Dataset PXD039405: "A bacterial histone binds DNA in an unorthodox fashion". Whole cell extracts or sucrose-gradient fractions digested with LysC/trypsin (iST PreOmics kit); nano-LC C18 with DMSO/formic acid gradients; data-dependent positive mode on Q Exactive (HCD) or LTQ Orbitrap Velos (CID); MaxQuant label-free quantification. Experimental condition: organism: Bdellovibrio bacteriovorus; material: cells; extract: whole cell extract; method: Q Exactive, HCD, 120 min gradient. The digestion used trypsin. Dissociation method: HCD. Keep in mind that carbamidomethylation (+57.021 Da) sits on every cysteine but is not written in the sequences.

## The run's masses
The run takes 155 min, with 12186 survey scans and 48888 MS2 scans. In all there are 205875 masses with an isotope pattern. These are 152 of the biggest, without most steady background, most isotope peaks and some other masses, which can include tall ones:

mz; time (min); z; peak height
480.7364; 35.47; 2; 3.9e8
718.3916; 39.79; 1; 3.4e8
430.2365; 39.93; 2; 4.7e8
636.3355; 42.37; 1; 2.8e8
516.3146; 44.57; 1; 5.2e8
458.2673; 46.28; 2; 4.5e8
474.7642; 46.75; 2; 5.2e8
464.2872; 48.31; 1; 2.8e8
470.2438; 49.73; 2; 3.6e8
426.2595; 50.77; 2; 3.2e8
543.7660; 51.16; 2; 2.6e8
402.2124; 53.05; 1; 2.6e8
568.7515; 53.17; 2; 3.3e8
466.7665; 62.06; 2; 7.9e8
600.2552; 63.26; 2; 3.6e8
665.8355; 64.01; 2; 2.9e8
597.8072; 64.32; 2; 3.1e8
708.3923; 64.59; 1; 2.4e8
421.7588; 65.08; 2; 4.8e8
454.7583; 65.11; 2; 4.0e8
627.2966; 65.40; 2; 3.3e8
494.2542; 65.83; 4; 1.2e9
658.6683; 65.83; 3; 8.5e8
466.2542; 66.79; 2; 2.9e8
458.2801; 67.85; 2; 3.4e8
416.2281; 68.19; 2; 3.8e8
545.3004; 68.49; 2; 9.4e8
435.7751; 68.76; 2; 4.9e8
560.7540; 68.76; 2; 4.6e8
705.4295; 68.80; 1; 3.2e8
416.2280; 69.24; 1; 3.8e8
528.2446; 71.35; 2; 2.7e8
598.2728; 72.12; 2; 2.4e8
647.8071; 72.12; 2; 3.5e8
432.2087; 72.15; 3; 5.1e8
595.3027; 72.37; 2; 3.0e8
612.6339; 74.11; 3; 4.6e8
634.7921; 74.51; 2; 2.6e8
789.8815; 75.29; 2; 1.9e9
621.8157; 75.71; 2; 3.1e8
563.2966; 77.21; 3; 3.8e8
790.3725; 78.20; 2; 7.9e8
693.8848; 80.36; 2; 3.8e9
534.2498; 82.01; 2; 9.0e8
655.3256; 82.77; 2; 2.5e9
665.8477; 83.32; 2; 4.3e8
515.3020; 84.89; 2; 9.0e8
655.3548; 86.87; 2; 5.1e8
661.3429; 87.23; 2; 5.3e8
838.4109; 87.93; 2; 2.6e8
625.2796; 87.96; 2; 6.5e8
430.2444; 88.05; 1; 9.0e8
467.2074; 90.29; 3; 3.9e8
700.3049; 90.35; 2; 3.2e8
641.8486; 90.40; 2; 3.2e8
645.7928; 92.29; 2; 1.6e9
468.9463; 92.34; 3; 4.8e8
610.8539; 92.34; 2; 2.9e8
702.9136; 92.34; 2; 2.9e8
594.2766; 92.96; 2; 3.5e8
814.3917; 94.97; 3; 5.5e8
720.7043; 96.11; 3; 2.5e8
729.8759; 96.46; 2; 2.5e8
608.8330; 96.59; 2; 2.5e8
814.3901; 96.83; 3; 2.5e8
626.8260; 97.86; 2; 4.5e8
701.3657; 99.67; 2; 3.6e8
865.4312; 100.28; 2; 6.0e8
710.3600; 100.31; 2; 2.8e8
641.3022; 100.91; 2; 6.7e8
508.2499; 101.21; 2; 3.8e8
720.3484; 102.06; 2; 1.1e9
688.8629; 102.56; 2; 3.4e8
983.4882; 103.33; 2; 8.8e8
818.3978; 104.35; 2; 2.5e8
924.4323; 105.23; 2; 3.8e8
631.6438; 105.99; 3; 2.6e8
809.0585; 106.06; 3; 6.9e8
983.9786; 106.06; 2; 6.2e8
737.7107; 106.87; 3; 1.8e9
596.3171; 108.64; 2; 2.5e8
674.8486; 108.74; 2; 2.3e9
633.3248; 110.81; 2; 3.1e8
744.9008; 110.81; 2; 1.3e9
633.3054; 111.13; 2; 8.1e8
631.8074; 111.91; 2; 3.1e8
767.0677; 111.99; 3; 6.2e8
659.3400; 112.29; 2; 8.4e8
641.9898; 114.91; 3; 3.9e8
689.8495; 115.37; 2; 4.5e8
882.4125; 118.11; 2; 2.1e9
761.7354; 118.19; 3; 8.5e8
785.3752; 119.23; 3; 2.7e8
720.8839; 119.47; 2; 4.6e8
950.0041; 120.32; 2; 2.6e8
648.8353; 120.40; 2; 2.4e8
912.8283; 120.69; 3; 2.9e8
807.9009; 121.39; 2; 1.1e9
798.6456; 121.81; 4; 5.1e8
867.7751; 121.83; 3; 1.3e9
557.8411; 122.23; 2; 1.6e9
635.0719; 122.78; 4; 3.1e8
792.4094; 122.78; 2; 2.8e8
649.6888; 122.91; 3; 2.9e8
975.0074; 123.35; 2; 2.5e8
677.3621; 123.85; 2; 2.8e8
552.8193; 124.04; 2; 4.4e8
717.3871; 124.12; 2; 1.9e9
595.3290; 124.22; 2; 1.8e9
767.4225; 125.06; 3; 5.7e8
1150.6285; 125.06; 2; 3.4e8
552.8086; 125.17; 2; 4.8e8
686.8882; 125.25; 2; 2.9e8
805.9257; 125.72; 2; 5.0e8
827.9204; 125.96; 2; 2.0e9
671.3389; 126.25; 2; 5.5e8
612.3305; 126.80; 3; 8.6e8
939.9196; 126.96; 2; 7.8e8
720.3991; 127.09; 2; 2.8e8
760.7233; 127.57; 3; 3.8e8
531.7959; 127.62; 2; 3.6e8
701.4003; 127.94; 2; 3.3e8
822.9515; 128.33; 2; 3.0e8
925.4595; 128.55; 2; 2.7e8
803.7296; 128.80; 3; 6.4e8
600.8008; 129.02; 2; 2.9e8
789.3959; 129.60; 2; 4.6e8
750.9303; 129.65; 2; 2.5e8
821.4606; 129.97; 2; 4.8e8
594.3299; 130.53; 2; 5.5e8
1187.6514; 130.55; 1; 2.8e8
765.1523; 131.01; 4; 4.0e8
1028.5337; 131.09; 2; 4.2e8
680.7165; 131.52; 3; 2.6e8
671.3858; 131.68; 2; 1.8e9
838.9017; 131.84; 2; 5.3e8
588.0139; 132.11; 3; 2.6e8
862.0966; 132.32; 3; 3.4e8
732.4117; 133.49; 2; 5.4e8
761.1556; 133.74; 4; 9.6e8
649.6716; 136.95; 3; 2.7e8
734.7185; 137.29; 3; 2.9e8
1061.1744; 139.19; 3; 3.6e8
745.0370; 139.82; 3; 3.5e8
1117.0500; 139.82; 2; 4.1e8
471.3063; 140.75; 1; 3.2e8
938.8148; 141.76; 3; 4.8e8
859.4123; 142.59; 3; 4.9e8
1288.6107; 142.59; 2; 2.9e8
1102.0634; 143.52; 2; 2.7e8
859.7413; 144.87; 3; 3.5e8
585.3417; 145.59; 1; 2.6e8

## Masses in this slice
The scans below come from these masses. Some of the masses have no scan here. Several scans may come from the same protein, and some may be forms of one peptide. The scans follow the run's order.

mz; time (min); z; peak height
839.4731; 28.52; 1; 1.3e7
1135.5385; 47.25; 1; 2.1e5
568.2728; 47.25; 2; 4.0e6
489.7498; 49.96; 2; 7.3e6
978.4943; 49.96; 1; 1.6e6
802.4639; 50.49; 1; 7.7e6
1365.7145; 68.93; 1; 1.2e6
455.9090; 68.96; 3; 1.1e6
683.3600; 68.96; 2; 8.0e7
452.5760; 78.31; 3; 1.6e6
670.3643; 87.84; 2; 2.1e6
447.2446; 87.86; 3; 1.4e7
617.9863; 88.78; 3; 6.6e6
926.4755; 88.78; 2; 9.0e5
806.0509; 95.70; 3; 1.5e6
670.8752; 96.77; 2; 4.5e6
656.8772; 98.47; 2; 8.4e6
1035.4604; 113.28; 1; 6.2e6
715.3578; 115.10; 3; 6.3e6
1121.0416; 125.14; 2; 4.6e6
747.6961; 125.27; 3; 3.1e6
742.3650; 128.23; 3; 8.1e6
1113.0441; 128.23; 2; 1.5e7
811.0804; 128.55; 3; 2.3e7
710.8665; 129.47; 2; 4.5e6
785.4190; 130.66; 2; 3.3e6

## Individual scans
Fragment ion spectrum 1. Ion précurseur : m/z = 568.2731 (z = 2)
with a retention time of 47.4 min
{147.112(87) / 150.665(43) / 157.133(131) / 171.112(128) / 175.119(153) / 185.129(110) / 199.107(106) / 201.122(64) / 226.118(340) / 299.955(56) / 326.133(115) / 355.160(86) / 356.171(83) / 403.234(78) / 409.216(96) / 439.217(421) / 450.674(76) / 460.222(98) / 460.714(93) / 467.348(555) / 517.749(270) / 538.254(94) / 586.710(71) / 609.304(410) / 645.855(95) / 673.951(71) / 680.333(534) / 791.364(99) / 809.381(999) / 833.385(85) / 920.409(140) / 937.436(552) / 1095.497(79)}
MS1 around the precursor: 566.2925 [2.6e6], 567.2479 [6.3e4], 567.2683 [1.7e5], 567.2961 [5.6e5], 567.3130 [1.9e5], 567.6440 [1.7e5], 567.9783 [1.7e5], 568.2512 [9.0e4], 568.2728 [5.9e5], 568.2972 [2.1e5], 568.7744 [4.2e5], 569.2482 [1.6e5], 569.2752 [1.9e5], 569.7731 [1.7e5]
Assignments: 175.12 (y1), 409.22 (y3), 538.25 (y4), 609.30 (y5), 680.33 (y6), 809.38 (y7), 937.44 (y8), 517.75 (y9 2+), 199.11 (b2), 791.36 (y7-H2O), 920.41 (y8-NH3), 460.22 (y8-H2O 2+), 460.71 (y8-NH3 2+), 171.11 (a2), 226.12 (int. PQ), 355.16 (int. PQE)
Candidates:
#1 TPQEAAEYAR (99%)
Protein: Aspartyl/glutamyl-tRNA(Asn/Gln) amidotransferase subunit B (gatB, P61341)

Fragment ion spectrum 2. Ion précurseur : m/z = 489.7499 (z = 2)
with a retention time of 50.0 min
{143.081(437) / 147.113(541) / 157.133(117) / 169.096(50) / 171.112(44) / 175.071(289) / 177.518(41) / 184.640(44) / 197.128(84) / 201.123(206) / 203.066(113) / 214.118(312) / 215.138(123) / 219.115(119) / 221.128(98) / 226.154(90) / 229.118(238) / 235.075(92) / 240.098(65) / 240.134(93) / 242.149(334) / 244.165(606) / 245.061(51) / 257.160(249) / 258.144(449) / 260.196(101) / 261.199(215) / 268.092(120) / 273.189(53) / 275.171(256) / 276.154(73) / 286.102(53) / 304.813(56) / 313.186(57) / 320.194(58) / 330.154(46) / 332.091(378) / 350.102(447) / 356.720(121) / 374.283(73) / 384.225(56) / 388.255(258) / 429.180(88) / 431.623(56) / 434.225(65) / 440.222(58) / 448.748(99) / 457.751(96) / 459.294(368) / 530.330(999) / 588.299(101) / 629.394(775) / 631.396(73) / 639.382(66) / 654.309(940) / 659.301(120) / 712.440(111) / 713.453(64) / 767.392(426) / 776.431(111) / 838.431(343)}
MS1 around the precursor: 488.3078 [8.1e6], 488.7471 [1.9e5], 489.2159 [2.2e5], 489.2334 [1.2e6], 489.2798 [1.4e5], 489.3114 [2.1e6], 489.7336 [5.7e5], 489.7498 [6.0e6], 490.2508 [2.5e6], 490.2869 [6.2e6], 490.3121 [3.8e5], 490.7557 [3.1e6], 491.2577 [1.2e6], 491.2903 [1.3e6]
Assignments: 147.11 (y1), 275.17 (y2), 388.26 (y3), 459.29 (y4), 530.33 (y5), 629.39 (y6), 776.43 (y7), 203.07 (b2), 350.10 (b3), 257.16 (y2-H2O), 258.14 (y2-NH3), 286.10 (b3-CH4SO), 332.09 (b3-H2O), 175.07 (a2), 457.75 (precursor-CH4SO 2+), 143.08 (int. AA), 171.11 (int. VA), 235.08 (int. SM[Oxidation]), 242.15 (int. LQ), 313.19 (int. ALQ), 384.23 (int. AALQ)
Candidates:
#1 DSM[Oxidation]VAALQK (99%)
Protein: Protease HtpX homolog (htpX, Q6MNG9)

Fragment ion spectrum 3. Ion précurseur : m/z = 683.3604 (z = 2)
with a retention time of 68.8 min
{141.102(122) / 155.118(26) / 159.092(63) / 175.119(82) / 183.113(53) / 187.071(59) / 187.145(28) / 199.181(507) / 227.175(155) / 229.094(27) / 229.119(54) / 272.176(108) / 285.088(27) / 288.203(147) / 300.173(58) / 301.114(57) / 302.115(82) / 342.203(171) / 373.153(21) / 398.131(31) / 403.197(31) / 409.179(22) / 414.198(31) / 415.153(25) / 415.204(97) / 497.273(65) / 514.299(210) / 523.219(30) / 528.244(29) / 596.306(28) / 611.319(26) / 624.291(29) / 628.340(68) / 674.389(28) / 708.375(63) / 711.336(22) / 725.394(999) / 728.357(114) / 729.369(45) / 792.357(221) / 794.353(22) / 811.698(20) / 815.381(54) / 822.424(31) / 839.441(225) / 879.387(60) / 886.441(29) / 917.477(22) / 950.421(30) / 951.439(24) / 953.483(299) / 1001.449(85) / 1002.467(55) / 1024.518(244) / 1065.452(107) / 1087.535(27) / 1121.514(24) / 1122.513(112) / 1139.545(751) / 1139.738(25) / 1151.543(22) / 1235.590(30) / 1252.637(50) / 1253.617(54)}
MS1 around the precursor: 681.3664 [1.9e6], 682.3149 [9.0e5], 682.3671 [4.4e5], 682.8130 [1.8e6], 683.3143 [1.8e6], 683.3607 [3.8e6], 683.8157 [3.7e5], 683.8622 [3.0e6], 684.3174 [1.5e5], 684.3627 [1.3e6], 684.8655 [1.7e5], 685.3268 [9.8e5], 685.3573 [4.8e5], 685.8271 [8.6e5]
Assignments: 175.12 (y1), 288.20 (y2), 514.30 (y4), 628.34 (y5), 725.39 (y6), 839.44 (y7), 953.48 (y8), 1024.52 (y9), 1139.55 (y10), 1252.64 (y11), 227.18 (b2), 342.20 (b3), 497.27 (y4-NH3), 611.32 (y5-NH3), 1122.51 (y10-NH3), 199.18 (a2), 187.07 (int. DA), 229.09 (int. NN), 229.12 (int. ID), 301.11 (int. DAN), 414.20 (int. IDAN)
Candidates:
#1 IIDANNPNPELR (99%)
Protein: Protease HtpX homolog (htpX, Q6MNG9)

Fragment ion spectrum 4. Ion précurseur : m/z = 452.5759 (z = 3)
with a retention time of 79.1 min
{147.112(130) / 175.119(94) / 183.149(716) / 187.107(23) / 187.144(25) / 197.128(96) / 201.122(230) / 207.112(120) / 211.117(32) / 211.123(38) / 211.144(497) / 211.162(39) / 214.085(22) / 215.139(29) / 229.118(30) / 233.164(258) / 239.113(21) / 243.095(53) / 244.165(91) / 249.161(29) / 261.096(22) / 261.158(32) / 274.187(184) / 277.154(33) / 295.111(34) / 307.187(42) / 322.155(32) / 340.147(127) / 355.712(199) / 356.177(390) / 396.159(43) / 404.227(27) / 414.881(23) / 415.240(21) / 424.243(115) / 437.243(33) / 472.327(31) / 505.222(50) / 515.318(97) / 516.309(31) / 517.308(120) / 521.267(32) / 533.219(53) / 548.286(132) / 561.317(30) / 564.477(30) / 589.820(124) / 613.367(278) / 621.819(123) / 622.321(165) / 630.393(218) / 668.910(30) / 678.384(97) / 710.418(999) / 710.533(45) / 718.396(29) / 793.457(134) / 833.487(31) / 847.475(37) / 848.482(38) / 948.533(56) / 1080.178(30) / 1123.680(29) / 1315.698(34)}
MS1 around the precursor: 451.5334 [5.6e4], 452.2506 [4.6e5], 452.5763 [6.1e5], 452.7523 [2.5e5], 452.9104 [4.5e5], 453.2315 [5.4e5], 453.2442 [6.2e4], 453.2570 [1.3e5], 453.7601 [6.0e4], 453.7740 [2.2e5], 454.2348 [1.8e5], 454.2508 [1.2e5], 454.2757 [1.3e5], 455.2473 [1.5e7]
Assignments: 175.12 (y1), 274.19 (y2), 516.31 (y4), 613.37 (y5), 307.19 (y5 2+), 710.42 (y6), 355.71 (y6 2+), 847.48 (y7), 424.24 (y7 2+), 948.53 (y8), 548.29 (y9 2+), 621.82 (y10 2+), 414.88 (y10 3+), 261.16 (b2), 415.24 (y7-H2O 2+), 589.82 (y10-CH4SO 2+), 233.16 (a2), 396.16 (int. FM[Oxidation]T), 533.22 (int. FM[Oxidation]TH), 622.32 (y10 2+ isotope), 848.48 (y7 isotope)
Candidates:
#1 LFM[Oxidation]THPPLEVR (99%)
Protein: Protease HtpX homolog (htpX, Q6MNG9)

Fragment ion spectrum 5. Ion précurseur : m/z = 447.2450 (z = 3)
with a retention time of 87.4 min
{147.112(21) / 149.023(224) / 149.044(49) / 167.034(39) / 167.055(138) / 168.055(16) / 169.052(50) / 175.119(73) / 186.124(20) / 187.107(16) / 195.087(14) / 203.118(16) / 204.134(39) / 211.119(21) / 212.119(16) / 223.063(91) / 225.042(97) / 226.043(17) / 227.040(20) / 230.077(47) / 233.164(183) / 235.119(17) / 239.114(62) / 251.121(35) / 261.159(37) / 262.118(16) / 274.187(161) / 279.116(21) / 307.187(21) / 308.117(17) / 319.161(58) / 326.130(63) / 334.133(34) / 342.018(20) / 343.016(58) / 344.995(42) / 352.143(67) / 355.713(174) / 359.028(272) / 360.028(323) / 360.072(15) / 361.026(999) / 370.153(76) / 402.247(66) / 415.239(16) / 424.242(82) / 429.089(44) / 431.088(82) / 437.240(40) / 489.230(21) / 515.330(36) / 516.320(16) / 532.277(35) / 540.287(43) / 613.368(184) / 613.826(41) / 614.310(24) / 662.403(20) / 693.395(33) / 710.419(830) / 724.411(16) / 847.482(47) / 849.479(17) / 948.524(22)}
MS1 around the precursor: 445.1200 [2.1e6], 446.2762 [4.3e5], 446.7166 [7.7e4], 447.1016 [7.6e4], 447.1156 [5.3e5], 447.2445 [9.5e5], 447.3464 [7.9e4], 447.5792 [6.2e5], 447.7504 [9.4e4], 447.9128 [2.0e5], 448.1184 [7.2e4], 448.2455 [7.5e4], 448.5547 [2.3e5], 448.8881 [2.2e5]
Compared with scan 4, the neutral mass is about 15.99 Da lighter. Shared peaks include scan 4's y2, y5, y5 2+, y6, y6 2+, y7, y7 2+ and y8. Moved by the same mass, divided by the ion's charge: scan 4's y9 2+ to 540.29, y10 2+ to 613.83.
Assignments: 175.12 (y1), 274.19 (y2), 613.37 (y5), 307.19 (y5 2+), 710.42 (y6), 355.71 (y6 2+), 847.48 (y7), 424.24 (y7 2+), 948.52 (y8), 540.29 (y9 2+), 613.83 (y10 2+), 261.16 (b2), 693.40 (y6-NH3), 415.24 (y7-H2O 2+), 233.16 (a2), 352.14 (int. MTH-H2O), 370.15 (int. MTH), 437.24 (int. PPLE)
Candidates:
#1 LFMTHPPLEVR (99%)
Protein: Protease HtpX homolog (htpX, Q6MNG9)

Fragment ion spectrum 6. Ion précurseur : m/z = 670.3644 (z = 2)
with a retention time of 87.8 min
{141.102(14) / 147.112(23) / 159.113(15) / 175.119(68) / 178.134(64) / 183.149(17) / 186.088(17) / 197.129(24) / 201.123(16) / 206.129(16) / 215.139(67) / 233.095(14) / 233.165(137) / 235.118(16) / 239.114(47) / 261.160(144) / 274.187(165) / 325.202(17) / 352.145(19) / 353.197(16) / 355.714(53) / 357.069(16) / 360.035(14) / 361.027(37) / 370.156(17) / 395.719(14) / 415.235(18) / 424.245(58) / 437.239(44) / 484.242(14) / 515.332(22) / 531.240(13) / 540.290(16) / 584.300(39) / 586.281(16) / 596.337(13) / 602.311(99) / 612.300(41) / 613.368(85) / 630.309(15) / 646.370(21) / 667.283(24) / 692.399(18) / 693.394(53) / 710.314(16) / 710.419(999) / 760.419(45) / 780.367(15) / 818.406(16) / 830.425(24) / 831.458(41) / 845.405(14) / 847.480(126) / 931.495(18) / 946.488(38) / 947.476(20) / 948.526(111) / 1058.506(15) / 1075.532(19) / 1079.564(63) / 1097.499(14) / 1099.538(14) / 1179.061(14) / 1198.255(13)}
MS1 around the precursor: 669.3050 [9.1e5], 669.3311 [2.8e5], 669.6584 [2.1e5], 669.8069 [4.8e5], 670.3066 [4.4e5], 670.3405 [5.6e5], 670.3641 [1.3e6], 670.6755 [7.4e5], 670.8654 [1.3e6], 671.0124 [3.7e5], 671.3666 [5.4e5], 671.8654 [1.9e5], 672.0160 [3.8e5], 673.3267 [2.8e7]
Same neutral mass as scan 5, in a different charge state and at about the same time. Shared peaks include that scan's y2, y5, y6, y6 2+, y7, y7 2+, y8 and y9 2+.
Assignments: 175.12 (y1), 274.19 (y2), 613.37 (y5), 710.42 (y6), 355.71 (y6 2+), 847.48 (y7), 424.25 (y7 2+), 948.53 (y8), 1079.56 (y9), 540.29 (y9 2+), 261.16 (b2), 630.31 (b5), 596.34 (y5-NH3), 693.39 (y6-NH3), 415.24 (y7-H2O 2+), 931.50 (y8-NH3), 612.30 (b5-H2O), 233.17 (a2), 602.31 (a5), 233.10 (int. MT), 235.12 (int. HP), 239.11 (int. TH), 352.15 (int. MTH-H2O), 370.16 (int. MTH), 437.24 (int. PPLE)
Candidates:
#1 LFMTHPPLEVR (99%)
Protein: Protease HtpX homolog (htpX, Q6MNG9)

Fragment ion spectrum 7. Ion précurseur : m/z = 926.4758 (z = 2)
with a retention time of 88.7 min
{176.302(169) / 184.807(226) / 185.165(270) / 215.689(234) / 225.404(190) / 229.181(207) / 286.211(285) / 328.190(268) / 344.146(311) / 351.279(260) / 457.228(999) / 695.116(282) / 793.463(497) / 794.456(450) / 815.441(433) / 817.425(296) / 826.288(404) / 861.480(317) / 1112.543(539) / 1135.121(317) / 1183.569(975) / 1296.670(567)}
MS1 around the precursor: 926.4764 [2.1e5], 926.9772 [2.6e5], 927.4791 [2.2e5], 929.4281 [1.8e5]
Assignments: 1112.54 (y10), 1183.57 (y11), 1296.67 (y12), 328.19 (b3), 457.23 (b4), 793.46 (b8-H2O), 185.17 (a2), 344.15 (int. VDE)
Candidates:
#1 LVDEVLAANAQTVEDHK (90%)
Protein: Aspartyl/glutamyl-tRNA(Asn/Gln) amidotransferase subunit B (gatB, P61341)

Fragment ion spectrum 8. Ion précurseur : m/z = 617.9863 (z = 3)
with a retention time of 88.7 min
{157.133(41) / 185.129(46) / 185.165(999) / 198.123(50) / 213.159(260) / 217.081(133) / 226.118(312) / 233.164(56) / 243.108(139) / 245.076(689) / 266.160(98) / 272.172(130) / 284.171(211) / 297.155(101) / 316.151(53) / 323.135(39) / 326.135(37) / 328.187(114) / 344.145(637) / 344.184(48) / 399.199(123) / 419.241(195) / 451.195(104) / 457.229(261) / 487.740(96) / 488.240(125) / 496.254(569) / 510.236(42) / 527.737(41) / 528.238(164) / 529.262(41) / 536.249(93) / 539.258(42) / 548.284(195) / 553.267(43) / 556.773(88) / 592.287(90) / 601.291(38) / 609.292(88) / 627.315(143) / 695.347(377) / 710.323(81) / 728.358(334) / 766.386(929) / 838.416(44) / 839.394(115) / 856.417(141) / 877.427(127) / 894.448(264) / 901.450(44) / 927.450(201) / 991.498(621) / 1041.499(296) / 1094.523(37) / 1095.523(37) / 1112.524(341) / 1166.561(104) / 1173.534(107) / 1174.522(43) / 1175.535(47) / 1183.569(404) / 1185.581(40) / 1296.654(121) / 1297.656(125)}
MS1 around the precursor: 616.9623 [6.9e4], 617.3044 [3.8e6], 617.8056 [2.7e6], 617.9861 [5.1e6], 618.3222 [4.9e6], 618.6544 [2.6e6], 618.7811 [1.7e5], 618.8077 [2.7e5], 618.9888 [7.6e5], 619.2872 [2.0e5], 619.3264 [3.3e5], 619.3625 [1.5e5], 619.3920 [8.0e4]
Same neutral mass as scan 7, at another charge and at about the same time. Recurring here: scan 7's b3, b4, y10, y11 and y12.
Assignments: 284.17 (y2), 399.20 (y3), 528.24 (y4), 627.32 (y5), 728.36 (y6), 856.42 (y7), 927.45 (y8), 1041.50 (y9), 1112.52 (y10), 556.77 (y10 2+), 1183.57 (y11), 592.29 (y11 2+), 1296.65 (y12), 213.16 (b2), 328.19 (b3), 457.23 (b4), 266.16 (y2-H2O), 510.24 (y4-H2O), 609.29 (y5-H2O), 839.39 (y7-NH3), 1094.52 (y10-H2O), 185.17 (a2), 157.13 (int. LA-CO), 185.13 (int. LA), 217.08 (int. DE-CO), 245.08 (int. DE), 326.14 (int. VDE-H2O), 344.15 (int. VDE), 1095.52 (y10-H2O isotope), 1297.66 (y12 isotope)
Candidates:
#1 LVDEVLAANAQTVEDHK (99%)
Protein: Aspartyl/glutamyl-tRNA(Asn/Gln) amidotransferase subunit B (gatB, P61341)

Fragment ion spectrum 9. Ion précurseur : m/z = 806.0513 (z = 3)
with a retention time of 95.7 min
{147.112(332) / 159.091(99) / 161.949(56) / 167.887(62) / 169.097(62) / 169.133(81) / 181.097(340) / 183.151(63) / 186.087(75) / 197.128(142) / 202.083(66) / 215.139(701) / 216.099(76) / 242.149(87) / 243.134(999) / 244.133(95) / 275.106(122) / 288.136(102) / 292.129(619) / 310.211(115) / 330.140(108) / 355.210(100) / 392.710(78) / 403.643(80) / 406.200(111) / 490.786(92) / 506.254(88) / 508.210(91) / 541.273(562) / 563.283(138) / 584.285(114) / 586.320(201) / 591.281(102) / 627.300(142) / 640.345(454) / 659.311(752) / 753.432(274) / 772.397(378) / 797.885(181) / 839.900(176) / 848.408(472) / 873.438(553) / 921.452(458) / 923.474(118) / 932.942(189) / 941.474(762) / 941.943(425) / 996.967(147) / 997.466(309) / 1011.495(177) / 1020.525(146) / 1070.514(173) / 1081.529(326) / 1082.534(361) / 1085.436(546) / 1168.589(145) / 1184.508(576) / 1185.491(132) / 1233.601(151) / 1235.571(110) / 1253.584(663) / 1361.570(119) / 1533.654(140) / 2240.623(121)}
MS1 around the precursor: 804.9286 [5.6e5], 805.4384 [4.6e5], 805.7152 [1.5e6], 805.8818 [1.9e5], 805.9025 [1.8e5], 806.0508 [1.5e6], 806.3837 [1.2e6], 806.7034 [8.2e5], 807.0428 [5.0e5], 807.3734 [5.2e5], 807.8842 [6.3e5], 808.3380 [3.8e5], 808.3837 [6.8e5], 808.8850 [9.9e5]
Assignments: nothing assigned
Candidates: not identified

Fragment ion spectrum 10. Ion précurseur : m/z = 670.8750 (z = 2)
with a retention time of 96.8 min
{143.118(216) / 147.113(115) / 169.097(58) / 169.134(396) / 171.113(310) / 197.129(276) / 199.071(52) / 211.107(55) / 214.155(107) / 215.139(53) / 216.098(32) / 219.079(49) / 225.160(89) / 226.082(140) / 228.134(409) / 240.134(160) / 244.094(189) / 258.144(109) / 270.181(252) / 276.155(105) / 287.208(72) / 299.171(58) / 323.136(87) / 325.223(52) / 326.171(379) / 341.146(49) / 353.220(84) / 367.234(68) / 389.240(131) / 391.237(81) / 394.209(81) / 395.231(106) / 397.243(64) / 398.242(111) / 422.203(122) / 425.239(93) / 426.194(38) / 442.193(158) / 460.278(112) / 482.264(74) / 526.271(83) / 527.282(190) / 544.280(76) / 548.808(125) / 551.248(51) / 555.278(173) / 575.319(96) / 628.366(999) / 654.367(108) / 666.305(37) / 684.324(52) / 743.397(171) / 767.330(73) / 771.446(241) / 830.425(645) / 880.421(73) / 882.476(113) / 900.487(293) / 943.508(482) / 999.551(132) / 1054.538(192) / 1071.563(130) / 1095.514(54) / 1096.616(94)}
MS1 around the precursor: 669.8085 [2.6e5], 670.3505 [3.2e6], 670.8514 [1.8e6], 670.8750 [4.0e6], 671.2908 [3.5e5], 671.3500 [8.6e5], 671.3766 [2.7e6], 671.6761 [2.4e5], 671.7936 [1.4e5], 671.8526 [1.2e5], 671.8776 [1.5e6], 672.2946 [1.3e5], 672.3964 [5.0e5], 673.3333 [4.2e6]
Assignments: 147.11 (y1), 276.16 (y2), 389.24 (y3), 460.28 (y4), 628.37 (y6), 743.40 (y7), 830.43 (y8), 943.51 (y9), 1071.56 (y10), 171.11 (b2), 270.18 (b3), 398.24 (b4), 258.14 (y2-H2O), 1054.54 (y10-NH3), 527.28 (y10-H2O 2+), 143.12 (a2), 169.10 (int. PA), 228.13 (int. VQ), 240.13 (int. PAA), 353.22 (int. PAAI), 482.26 (int. PAAIE)
Candidates:
#1 GLVQISDPAAIEK (99%)
Protein: Aspartyl/glutamyl-tRNA(Asn/Gln) amidotransferase subunit B (gatB, P61341)
Probably mixed in: ENPVEVPPSLMK, charge 2, m/z 670.35; its peaks: 244.09 (b2), 341.15 (b3), 391.24 (y3), 575.32 (y5), 771.45 (y7), 900.49 (y8), 999.55 (y9)

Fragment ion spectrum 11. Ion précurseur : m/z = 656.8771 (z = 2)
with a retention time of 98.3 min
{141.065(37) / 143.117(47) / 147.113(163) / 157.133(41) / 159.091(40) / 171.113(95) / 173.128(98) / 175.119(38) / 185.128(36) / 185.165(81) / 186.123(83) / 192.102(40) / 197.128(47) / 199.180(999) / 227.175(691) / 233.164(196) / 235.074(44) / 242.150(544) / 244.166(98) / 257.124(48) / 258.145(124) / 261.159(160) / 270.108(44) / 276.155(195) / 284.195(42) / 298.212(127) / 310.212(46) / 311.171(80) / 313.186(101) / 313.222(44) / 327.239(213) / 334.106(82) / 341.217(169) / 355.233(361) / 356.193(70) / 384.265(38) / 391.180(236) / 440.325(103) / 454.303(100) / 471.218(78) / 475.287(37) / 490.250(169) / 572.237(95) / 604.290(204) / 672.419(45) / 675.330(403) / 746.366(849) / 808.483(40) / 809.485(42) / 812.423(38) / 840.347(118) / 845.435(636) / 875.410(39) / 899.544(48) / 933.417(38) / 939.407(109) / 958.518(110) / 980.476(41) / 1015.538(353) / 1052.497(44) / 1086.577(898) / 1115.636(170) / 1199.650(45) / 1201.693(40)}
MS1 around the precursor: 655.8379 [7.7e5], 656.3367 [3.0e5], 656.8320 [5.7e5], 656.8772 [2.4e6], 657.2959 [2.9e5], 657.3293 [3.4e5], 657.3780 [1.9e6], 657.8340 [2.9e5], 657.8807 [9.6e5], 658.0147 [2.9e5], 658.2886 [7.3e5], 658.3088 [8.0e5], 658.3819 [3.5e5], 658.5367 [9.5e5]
Assignments: 147.11 (y1), 276.16 (y2), 391.18 (y3), 490.25 (y4), 604.29 (y5), 675.33 (y6), 746.37 (y7), 845.44 (y8), 958.52 (y9), 1015.54 (y10), 1086.58 (y11), 1199.65 (y12), 227.18 (b2), 298.21 (b3), 355.23 (b4), 258.15 (y2-H2O), 199.18 (a2), 327.24 (a4), 143.12 (int. GL-CO), 157.13 (int. LA-CO), 171.11 (int. GL), 185.13 (int. LA), 242.15 (int. LAG), 257.12 (int. AAN), 284.20 (int. LVA), 341.22 (int. AGLV), 356.19 (int. VAAN)
Candidates:
#1 ILAGLVAANVDEK (99%)
Protein: Protease HtpX homolog (htpX, Q6MNG9)

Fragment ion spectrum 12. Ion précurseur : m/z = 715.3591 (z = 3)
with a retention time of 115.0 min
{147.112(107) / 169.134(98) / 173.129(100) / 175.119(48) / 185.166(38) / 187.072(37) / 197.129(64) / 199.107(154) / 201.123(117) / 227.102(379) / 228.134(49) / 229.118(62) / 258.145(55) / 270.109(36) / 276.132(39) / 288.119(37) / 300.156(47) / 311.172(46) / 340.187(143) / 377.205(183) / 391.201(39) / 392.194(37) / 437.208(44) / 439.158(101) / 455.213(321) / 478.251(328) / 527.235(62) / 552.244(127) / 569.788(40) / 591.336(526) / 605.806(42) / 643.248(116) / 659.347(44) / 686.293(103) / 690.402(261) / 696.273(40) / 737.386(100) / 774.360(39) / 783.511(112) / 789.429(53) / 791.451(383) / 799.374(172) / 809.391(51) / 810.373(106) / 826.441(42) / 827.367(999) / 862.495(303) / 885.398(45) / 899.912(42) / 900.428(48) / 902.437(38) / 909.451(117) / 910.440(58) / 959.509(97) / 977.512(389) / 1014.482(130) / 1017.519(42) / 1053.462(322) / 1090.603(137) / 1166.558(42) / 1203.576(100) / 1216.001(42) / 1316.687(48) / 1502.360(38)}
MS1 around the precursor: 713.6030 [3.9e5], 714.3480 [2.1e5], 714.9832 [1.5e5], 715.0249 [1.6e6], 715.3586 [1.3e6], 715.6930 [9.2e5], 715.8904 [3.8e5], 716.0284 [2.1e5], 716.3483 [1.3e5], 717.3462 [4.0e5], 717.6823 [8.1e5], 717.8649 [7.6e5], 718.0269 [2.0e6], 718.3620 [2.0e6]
Assignments: 147.11 (y1), 377.21 (y3), 478.25 (y4), 591.34 (y5), 690.40 (y6), 791.45 (y7), 862.50 (y8), 977.51 (y9), 1090.60 (y10), 1316.69 (y12), 276.13 (b2), 643.25 (b5), 827.37 (b7), 1053.46 (b9), 527.24 (b9 2+), 1166.56 (b10), 258.15 (y2-H2O), 959.51 (y9-H2O), 696.27 (b6-H2O), 799.37 (a7), 173.13 (int. TV-CO), 187.07 (int. DA), 199.11 (int. PE-CO), 201.12 (int. TV), 227.10 (int. PE), 229.12 (int. LD), 270.11 (int. DAT-H2O), 288.12 (int. DAT), 300.16 (int. LDA), 340.19 (int. LPE), 439.16 (int. DDHA), 455.21 (int. PELD)
Candidates:
#1 FQDDHALPELDATVLTTEK with an M+1 precursor (99%)
Protein: Aspartyl/glutamyl-tRNA(Asn/Gln) amidotransferase subunit B (gatB, P61341)

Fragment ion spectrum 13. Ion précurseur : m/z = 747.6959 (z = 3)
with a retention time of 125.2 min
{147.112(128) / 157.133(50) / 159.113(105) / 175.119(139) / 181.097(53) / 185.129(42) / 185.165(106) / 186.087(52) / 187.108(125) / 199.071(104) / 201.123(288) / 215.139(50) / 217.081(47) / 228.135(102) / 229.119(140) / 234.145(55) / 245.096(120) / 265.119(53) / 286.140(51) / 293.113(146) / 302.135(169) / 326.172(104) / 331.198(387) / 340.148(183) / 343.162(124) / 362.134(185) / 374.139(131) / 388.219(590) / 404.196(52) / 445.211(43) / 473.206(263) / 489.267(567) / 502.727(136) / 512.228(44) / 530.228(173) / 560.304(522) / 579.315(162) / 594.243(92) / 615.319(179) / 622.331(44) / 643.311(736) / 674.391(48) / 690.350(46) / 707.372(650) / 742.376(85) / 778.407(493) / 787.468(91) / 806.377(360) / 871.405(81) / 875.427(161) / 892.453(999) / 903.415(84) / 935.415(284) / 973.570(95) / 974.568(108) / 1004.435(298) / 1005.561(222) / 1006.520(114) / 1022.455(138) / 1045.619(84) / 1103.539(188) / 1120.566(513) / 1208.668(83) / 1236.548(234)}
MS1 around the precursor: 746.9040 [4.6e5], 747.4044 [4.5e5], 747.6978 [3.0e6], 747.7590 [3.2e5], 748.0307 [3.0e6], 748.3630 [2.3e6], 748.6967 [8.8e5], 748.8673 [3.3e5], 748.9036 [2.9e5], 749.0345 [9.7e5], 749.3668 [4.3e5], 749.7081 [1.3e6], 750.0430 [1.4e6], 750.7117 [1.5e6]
Assignments: 147.11 (y1), 234.15 (y2), 331.20 (y3), 388.22 (y4), 489.27 (y5), 560.30 (y6), 707.37 (y7), 778.41 (y8), 892.45 (y9), 1120.57 (y11), 245.10 (b2), 374.14 (b3), 473.21 (b4), 530.23 (b5), 643.31 (b6), 806.38 (b7), 935.42 (b8), 1022.46 (b9), 1236.55 (b11), 690.35 (y7-NH3), 875.43 (y9-NH3), 1103.54 (y11-NH3), 181.10 (b2-CH4SO), 579.32 (b6-CH4SO), 742.38 (b7-CH4SO), 1004.44 (b9-H2O), 445.21 (a4), 615.32 (a6), 159.11 (int. SV-CO), 186.09 (int. NA), 187.11 (int. SV), 199.07 (int. ES-H2O), 201.12 (int. EV-CO), 217.08 (int. ES), 228.14 (int. IN), 229.12 (int. EV), 265.12 (int. YE-CO), 286.14 (int. EVG), 293.11 (int. YE), 302.14 (int. SVD), 326.17 (int. PEV), 343.16 (int. DIN), 404.20 (int. NAFA)
Candidates:
#1 M[Oxidation]PEVGIYESVDINAFATGPSK (99%)
Protein: Protease HtpX homolog (htpX, Q6MNG9)

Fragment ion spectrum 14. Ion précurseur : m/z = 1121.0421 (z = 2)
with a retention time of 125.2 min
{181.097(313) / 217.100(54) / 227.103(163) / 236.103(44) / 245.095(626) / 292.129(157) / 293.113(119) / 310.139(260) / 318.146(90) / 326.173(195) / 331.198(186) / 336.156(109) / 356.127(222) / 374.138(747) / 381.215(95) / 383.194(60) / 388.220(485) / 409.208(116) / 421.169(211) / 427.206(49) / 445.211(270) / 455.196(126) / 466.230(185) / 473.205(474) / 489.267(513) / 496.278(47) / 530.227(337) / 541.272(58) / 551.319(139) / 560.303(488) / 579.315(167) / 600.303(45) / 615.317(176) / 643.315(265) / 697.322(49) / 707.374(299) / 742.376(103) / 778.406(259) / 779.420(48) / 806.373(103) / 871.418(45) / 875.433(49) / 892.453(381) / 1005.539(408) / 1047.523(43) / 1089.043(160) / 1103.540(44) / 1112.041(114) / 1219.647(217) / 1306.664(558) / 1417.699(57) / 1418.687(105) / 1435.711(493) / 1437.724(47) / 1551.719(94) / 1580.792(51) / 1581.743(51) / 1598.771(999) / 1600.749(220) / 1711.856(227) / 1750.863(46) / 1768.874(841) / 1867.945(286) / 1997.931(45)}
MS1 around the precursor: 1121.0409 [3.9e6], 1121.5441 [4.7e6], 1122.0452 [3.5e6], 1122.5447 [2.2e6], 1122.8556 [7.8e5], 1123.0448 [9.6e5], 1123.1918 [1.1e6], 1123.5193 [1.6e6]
Same neutral mass as scan 13, at another charge and at about the same time. Recurring here: scan 13's b7, y3, y4, y5, y6, y7, y8 and y9.
Assignments: 331.20 (y3), 388.22 (y4), 489.27 (y5), 560.30 (y6), 707.37 (y7), 778.41 (y8), 892.45 (y9), 1005.54 (y10), 1306.66 (y13), 1435.71 (y14), 1598.77 (y15), 1711.86 (y16), 1768.87 (y17), 1867.95 (y18), 1047.52 (y20 2+), 245.10 (b2), 374.14 (b3), 473.21 (b4), 530.23 (b5), 643.32 (b6), 806.37 (b7), 875.43 (y9-NH3), 1103.54 (y11-NH3), 1417.70 (y14-H2O), 1418.69 (y14-NH3), 1581.74 (y15-NH3), 1750.86 (y17-H2O), 181.10 (b2-CH4SO), 310.14 (b3-CH4SO), 356.13 (b3-H2O), 409.21 (b4-CH4SO), 455.20 (b4-H2O), 466.23 (b5-CH4SO), 579.32 (b6-CH4SO), 742.38 (b7-CH4SO), 871.42 (b8-CH4SO), 217.10 (a2), 445.21 (a4), 615.32 (a6), 1089.04 (precursor-CH4SO 2+), 1112.04 (precursor-H2O 2+), 227.10 (int. PE), 293.11 (int. YE), 326.17 (int. PEV), 383.19 (int. PEVG), 496.28 (int. PEVGI)
Candidates:
#1 M[Oxidation]PEVGIYESVDINAFATGPSK (99%)
Protein: Protease HtpX homolog (htpX, Q6MNG9)

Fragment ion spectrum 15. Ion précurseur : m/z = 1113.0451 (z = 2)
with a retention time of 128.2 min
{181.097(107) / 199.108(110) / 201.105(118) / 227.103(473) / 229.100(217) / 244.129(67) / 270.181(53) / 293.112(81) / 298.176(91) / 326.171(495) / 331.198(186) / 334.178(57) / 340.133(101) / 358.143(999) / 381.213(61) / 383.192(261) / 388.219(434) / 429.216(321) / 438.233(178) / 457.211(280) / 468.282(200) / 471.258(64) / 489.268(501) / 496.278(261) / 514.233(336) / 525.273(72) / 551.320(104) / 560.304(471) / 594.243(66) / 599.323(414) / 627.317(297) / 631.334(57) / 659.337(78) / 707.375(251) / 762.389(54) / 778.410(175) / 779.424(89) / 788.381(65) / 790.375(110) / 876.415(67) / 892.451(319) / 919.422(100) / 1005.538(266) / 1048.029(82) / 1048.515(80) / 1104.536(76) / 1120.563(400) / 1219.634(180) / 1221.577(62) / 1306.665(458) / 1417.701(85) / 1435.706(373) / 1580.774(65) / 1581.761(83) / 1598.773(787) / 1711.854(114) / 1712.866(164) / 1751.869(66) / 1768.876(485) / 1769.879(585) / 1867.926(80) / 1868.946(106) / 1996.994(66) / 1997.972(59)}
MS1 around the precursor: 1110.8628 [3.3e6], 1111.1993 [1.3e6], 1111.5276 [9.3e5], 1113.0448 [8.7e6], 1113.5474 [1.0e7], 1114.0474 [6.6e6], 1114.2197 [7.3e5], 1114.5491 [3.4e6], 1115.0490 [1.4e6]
Relative to scan 13, the neutral mass is about 15.99 Da lighter. The peaks in common include that scan's y3, y4, y5, y6, y7, y8, y9 and y11. Shifted by that mass: that scan's b2 to 229.10, b3 to 358.14, b4 to 457.21, b5 to 514.23, b6 to 627.32.
Assignments: 331.20 (y3), 388.22 (y4), 489.27 (y5), 560.30 (y6), 707.38 (y7), 778.41 (y8), 892.45 (y9), 1005.54 (y10), 1120.56 (y11), 1219.63 (y12), 1306.67 (y13), 1435.71 (y14), 1598.77 (y15), 1711.85 (y16), 1768.88 (y17), 1996.99 (y19), 229.10 (b2), 358.14 (b3), 457.21 (b4), 514.23 (b5), 627.32 (b6), 790.38 (b7), 919.42 (b8), 471.26 (y5-H2O), 1417.70 (y14-H2O), 340.13 (b3-H2O), 201.11 (a2), 429.22 (a4), 599.32 (a6), 762.39 (a7), 1104.54 (precursor-NH3 2+), 199.11 (int. PE-CO), 227.10 (int. PE), 270.18 (int. VGI), 293.11 (int. YE), 326.17 (int. PEV), 334.18 (int. GIY), 383.19 (int. PEVG), 496.28 (int. PEVGI), 659.34 (int. PEVGIY), 1712.87 (y16 isotope), 1769.88 (y17 isotope)
Candidates:
#1 MPEVGIYESVDINAFATGPSK (99%)
Protein: Protease HtpX homolog (htpX, Q6MNG9)

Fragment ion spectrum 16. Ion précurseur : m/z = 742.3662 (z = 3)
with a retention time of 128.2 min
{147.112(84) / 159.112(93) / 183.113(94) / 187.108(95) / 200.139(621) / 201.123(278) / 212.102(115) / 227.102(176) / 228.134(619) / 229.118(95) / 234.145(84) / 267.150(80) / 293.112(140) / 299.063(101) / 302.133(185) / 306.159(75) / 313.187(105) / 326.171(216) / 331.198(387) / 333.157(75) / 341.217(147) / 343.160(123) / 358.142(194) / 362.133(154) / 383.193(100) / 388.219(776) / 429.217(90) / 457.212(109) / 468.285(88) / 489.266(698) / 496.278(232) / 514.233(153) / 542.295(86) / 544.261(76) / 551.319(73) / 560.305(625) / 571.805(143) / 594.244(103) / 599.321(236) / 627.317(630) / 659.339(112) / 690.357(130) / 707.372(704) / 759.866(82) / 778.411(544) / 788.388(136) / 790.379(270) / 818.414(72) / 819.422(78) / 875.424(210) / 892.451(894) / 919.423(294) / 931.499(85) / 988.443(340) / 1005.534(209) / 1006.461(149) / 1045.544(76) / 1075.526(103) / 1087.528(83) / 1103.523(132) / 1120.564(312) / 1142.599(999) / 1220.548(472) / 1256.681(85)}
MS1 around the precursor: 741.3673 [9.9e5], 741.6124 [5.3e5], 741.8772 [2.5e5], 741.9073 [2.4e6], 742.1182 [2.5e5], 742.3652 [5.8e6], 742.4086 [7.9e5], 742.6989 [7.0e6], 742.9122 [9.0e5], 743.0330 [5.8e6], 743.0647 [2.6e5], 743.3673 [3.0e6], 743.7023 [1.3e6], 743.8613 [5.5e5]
Same neutral mass as scan 15, in a different charge state and at about the same time. Shared peaks include scan 15's y4, y5, y6, y7, y8, y9, y10 and y11.
Assignments: 147.11 (y1), 234.15 (y2), 331.20 (y3), 388.22 (y4), 489.27 (y5), 560.31 (y6), 707.37 (y7), 778.41 (y8), 892.45 (y9), 1005.53 (y10), 1120.56 (y11), 358.14 (b3), 457.21 (b4), 514.23 (b5), 627.32 (b6), 790.38 (b7), 919.42 (b8), 1006.46 (b9), 1220.55 (b11), 313.19 (y3-H2O), 542.30 (y6-H2O), 875.42 (y9-NH3), 988.44 (b9-H2O), 429.22 (a4), 599.32 (a6), 159.11 (int. SV-CO), 187.11 (int. SV), 200.14 (int. IN-CO), 201.12 (int. EV-CO), 227.10 (int. PE), 228.13 (int. IN), 229.12 (int. EV), 293.11 (int. YE), 302.13 (int. SVD), 326.17 (int. PEV), 333.16 (int. NAF), 343.16 (int. DIN), 383.19 (int. PEVG), 496.28 (int. PEVGI), 659.34 (int. PEVGIY)
Candidates:
#1 MPEVGIYESVDINAFATGPSK (99%)
Protein: Protease HtpX homolog (htpX, Q6MNG9)

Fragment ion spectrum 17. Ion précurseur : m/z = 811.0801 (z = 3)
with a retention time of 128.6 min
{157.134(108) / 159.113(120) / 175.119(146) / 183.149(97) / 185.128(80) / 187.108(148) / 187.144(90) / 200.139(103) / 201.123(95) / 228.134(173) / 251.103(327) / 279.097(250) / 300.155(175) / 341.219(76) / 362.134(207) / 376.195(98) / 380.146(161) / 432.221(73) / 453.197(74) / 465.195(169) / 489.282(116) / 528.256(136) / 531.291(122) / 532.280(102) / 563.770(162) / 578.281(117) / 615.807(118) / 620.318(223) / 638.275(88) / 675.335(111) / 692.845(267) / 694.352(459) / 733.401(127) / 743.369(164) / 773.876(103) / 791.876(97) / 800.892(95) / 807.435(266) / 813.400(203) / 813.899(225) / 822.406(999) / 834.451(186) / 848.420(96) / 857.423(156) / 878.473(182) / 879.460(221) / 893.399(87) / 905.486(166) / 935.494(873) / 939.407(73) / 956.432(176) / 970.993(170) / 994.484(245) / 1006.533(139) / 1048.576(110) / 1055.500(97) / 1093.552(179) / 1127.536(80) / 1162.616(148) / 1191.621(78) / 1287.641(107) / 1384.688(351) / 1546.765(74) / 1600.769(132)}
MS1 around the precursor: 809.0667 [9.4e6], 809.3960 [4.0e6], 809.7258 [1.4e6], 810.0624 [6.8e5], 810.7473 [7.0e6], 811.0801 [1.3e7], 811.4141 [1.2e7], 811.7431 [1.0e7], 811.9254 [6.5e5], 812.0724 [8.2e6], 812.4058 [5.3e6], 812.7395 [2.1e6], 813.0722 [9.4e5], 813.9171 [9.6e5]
Assignments: 175.12 (y1), 376.20 (y3), 489.28 (y4), 620.32 (y5), 733.40 (y6), 834.45 (y7), 905.49 (y8), 1006.53 (y9), 1191.62 (y11), 1546.77 (y14), 773.88 (y14 2+), 822.41 (y15 2+), 187.11 (b2), 465.20 (b4), 578.28 (b5), 675.34 (b6), 813.40 (y15-H2O 2+), 813.90 (y15-NH3 2+), 1093.55 (b10-H2O), 159.11 (a2), 453.20 (int. PPEE), 638.28 (int. PPEEGQ)
Candidates:
#1 SVYDLPIPPEEGQTATLMISNR (99%)
Protein: Protease HtpX homolog (htpX, Q6MNG9)
Probably mixed in: DYTINLIDTPGHVDFTVEVER, charge 3, m/z 811.74; its peaks: 279.10 (b2), 380.15 (b3), 879.46 (y7), 994.48 (y8), 1287.64 (y11), 1384.69 (y12), 1600.77 (y14)

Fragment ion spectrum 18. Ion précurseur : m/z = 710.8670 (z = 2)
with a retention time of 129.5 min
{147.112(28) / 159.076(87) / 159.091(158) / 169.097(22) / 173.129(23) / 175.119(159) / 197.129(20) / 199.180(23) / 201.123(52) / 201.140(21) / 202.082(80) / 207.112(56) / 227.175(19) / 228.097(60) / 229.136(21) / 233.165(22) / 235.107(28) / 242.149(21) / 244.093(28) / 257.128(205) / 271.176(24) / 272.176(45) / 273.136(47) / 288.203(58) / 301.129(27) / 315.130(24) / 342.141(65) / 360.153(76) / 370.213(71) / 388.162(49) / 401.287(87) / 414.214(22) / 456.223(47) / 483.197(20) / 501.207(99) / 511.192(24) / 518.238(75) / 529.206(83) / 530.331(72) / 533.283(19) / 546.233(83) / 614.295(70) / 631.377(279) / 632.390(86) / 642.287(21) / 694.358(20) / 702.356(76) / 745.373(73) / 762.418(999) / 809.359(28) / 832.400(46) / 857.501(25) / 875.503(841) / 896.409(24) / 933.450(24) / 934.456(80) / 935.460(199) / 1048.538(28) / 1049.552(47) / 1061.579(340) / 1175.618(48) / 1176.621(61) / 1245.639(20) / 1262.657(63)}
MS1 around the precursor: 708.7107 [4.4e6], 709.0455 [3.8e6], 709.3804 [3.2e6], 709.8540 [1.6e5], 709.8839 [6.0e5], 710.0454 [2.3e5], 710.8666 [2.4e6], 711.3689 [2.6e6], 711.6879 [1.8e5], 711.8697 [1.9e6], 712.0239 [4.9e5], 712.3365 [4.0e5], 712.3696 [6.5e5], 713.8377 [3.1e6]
Assignments: 175.12 (y1), 288.20 (y2), 401.29 (y3), 530.33 (y4), 631.38 (y5), 762.42 (y6), 875.50 (y7), 1061.58 (y8), 1175.62 (y9), 1262.66 (y10), 159.08 (b2), 360.15 (b4), 546.23 (b5), 271.18 (y2-NH3), 1245.64 (y10-NH3), 228.10 (b3-H2O), 342.14 (b4-H2O), 529.21 (b5-NH3), 642.29 (b6-NH3), 518.24 (a5), 702.36 (precursor-NH3 2+), 199.18 (int. LL-CO), 202.08 (int. SN), 227.18 (int. LL), 273.14 (int. NW-CO), 301.13 (int. NW), 388.16 (int. SNW), 414.21 (int. NWI), 159.09 (imm(W)), 1176.62 (y9 isotope)
Candidates:
#1 ASSNWIMTELLR (99%)
Protein: Aspartyl/glutamyl-tRNA(Asn/Gln) amidotransferase subunit B (gatB, P61341)

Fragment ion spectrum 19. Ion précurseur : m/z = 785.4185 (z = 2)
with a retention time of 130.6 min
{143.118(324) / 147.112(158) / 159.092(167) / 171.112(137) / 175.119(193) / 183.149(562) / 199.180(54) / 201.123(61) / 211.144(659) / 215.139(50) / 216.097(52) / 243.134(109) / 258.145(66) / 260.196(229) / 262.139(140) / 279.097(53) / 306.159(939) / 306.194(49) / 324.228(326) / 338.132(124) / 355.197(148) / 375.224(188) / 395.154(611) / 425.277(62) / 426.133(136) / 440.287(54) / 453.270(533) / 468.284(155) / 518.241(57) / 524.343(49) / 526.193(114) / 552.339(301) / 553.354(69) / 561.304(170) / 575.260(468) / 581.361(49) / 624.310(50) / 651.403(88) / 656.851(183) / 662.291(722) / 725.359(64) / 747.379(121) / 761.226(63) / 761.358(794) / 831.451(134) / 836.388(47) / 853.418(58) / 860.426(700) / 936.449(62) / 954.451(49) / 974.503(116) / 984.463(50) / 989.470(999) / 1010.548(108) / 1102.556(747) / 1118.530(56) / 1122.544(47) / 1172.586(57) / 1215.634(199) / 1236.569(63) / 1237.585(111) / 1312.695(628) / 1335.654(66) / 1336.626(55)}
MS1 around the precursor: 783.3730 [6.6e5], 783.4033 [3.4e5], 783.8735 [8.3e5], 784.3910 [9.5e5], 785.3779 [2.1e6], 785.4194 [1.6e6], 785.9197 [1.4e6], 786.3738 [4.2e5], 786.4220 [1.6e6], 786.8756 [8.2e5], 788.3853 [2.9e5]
Assignments: 175.12 (y1), 306.16 (y2), 518.24 (y4), 575.26 (y5), 662.29 (y6), 761.36 (y7), 860.43 (y8), 989.47 (y9), 1102.56 (y10), 1215.63 (y11), 1312.70 (y12), 656.85 (y12 2+), 258.15 (b3), 355.20 (b4), 468.28 (b5), 581.36 (b6), 440.29 (a5), 143.12 (int. GI-CO), 171.11 (int. GI), 183.15 (int. IP-CO), 211.14 (int. IP), 215.14 (int. LE-CO), 243.13 (int. LE), 324.23 (int. IPL), 453.27 (int. PLLE), 552.34 (int. PLLEV), 651.40 (int. PLLEVV)
Candidates:
#1 SGIPLLEVVSGPDMR (99%)
Protein: Aspartyl/glutamyl-tRNA(Asn/Gln) amidotransferase subunit B (gatB, P61341)

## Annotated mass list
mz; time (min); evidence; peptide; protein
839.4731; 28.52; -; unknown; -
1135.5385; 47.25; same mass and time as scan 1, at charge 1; TPQEAAEYAR; gatB
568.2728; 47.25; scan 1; TPQEAAEYAR; gatB
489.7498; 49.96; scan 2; DSM[Oxidation]VAALQK; htpX
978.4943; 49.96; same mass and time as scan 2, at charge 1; DSM[Oxidation]VAALQK; htpX
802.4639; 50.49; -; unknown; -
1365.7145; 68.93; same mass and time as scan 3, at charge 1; IIDANNPNPELR; htpX
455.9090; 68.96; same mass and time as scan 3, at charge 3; IIDANNPNPELR; htpX
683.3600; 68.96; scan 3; IIDANNPNPELR; htpX
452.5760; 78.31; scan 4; LFM[Oxidation]THPPLEVR; htpX
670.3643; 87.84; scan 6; LFMTHPPLEVR; htpX
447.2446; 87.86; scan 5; LFMTHPPLEVR; htpX
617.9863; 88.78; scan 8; LVDEVLAANAQTVEDHK; gatB
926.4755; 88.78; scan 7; LVDEVLAANAQTVEDHK; gatB
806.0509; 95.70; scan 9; unknown; -
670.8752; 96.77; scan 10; GLVQISDPAAIEK; gatB
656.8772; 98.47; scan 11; ILAGLVAANVDEK; htpX
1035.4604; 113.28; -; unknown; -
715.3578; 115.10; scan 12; FQDDHALPELDATVLTTEK with an M+1 precursor; gatB
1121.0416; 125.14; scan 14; M[Oxidation]PEVGIYESVDINAFATGPSK; htpX
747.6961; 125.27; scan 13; M[Oxidation]PEVGIYESVDINAFATGPSK; htpX
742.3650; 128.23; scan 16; MPEVGIYESVDINAFATGPSK; htpX
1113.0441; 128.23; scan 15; MPEVGIYESVDINAFATGPSK; htpX
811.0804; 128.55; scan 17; SVYDLPIPPEEGQTATLMISNR; htpX
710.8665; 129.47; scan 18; ASSNWIMTELLR; gatB
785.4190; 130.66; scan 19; SGIPLLEVVSGPDMR; gatB

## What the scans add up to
- Scans 1, 7, 8, 10, 12, 18 and 19: 6 peptides of Aspartyl/glutamyl-tRNA(Asn/Gln) amidotransferase subunit B (gatB, P61341). These scans cover residues 147-171, 306-324, 342-353 and 411-440 of its 477 residues.
- Scans 2, 3, 4, 5, 6, 11, 13, 14, 15, 16 and 17: 6 peptides of Protease HtpX homolog (htpX, Q6MNG9). These scans cover residues 75-86, 104-124, 180-192, 239-247, 250-271 and 279-289 of its 298 residues.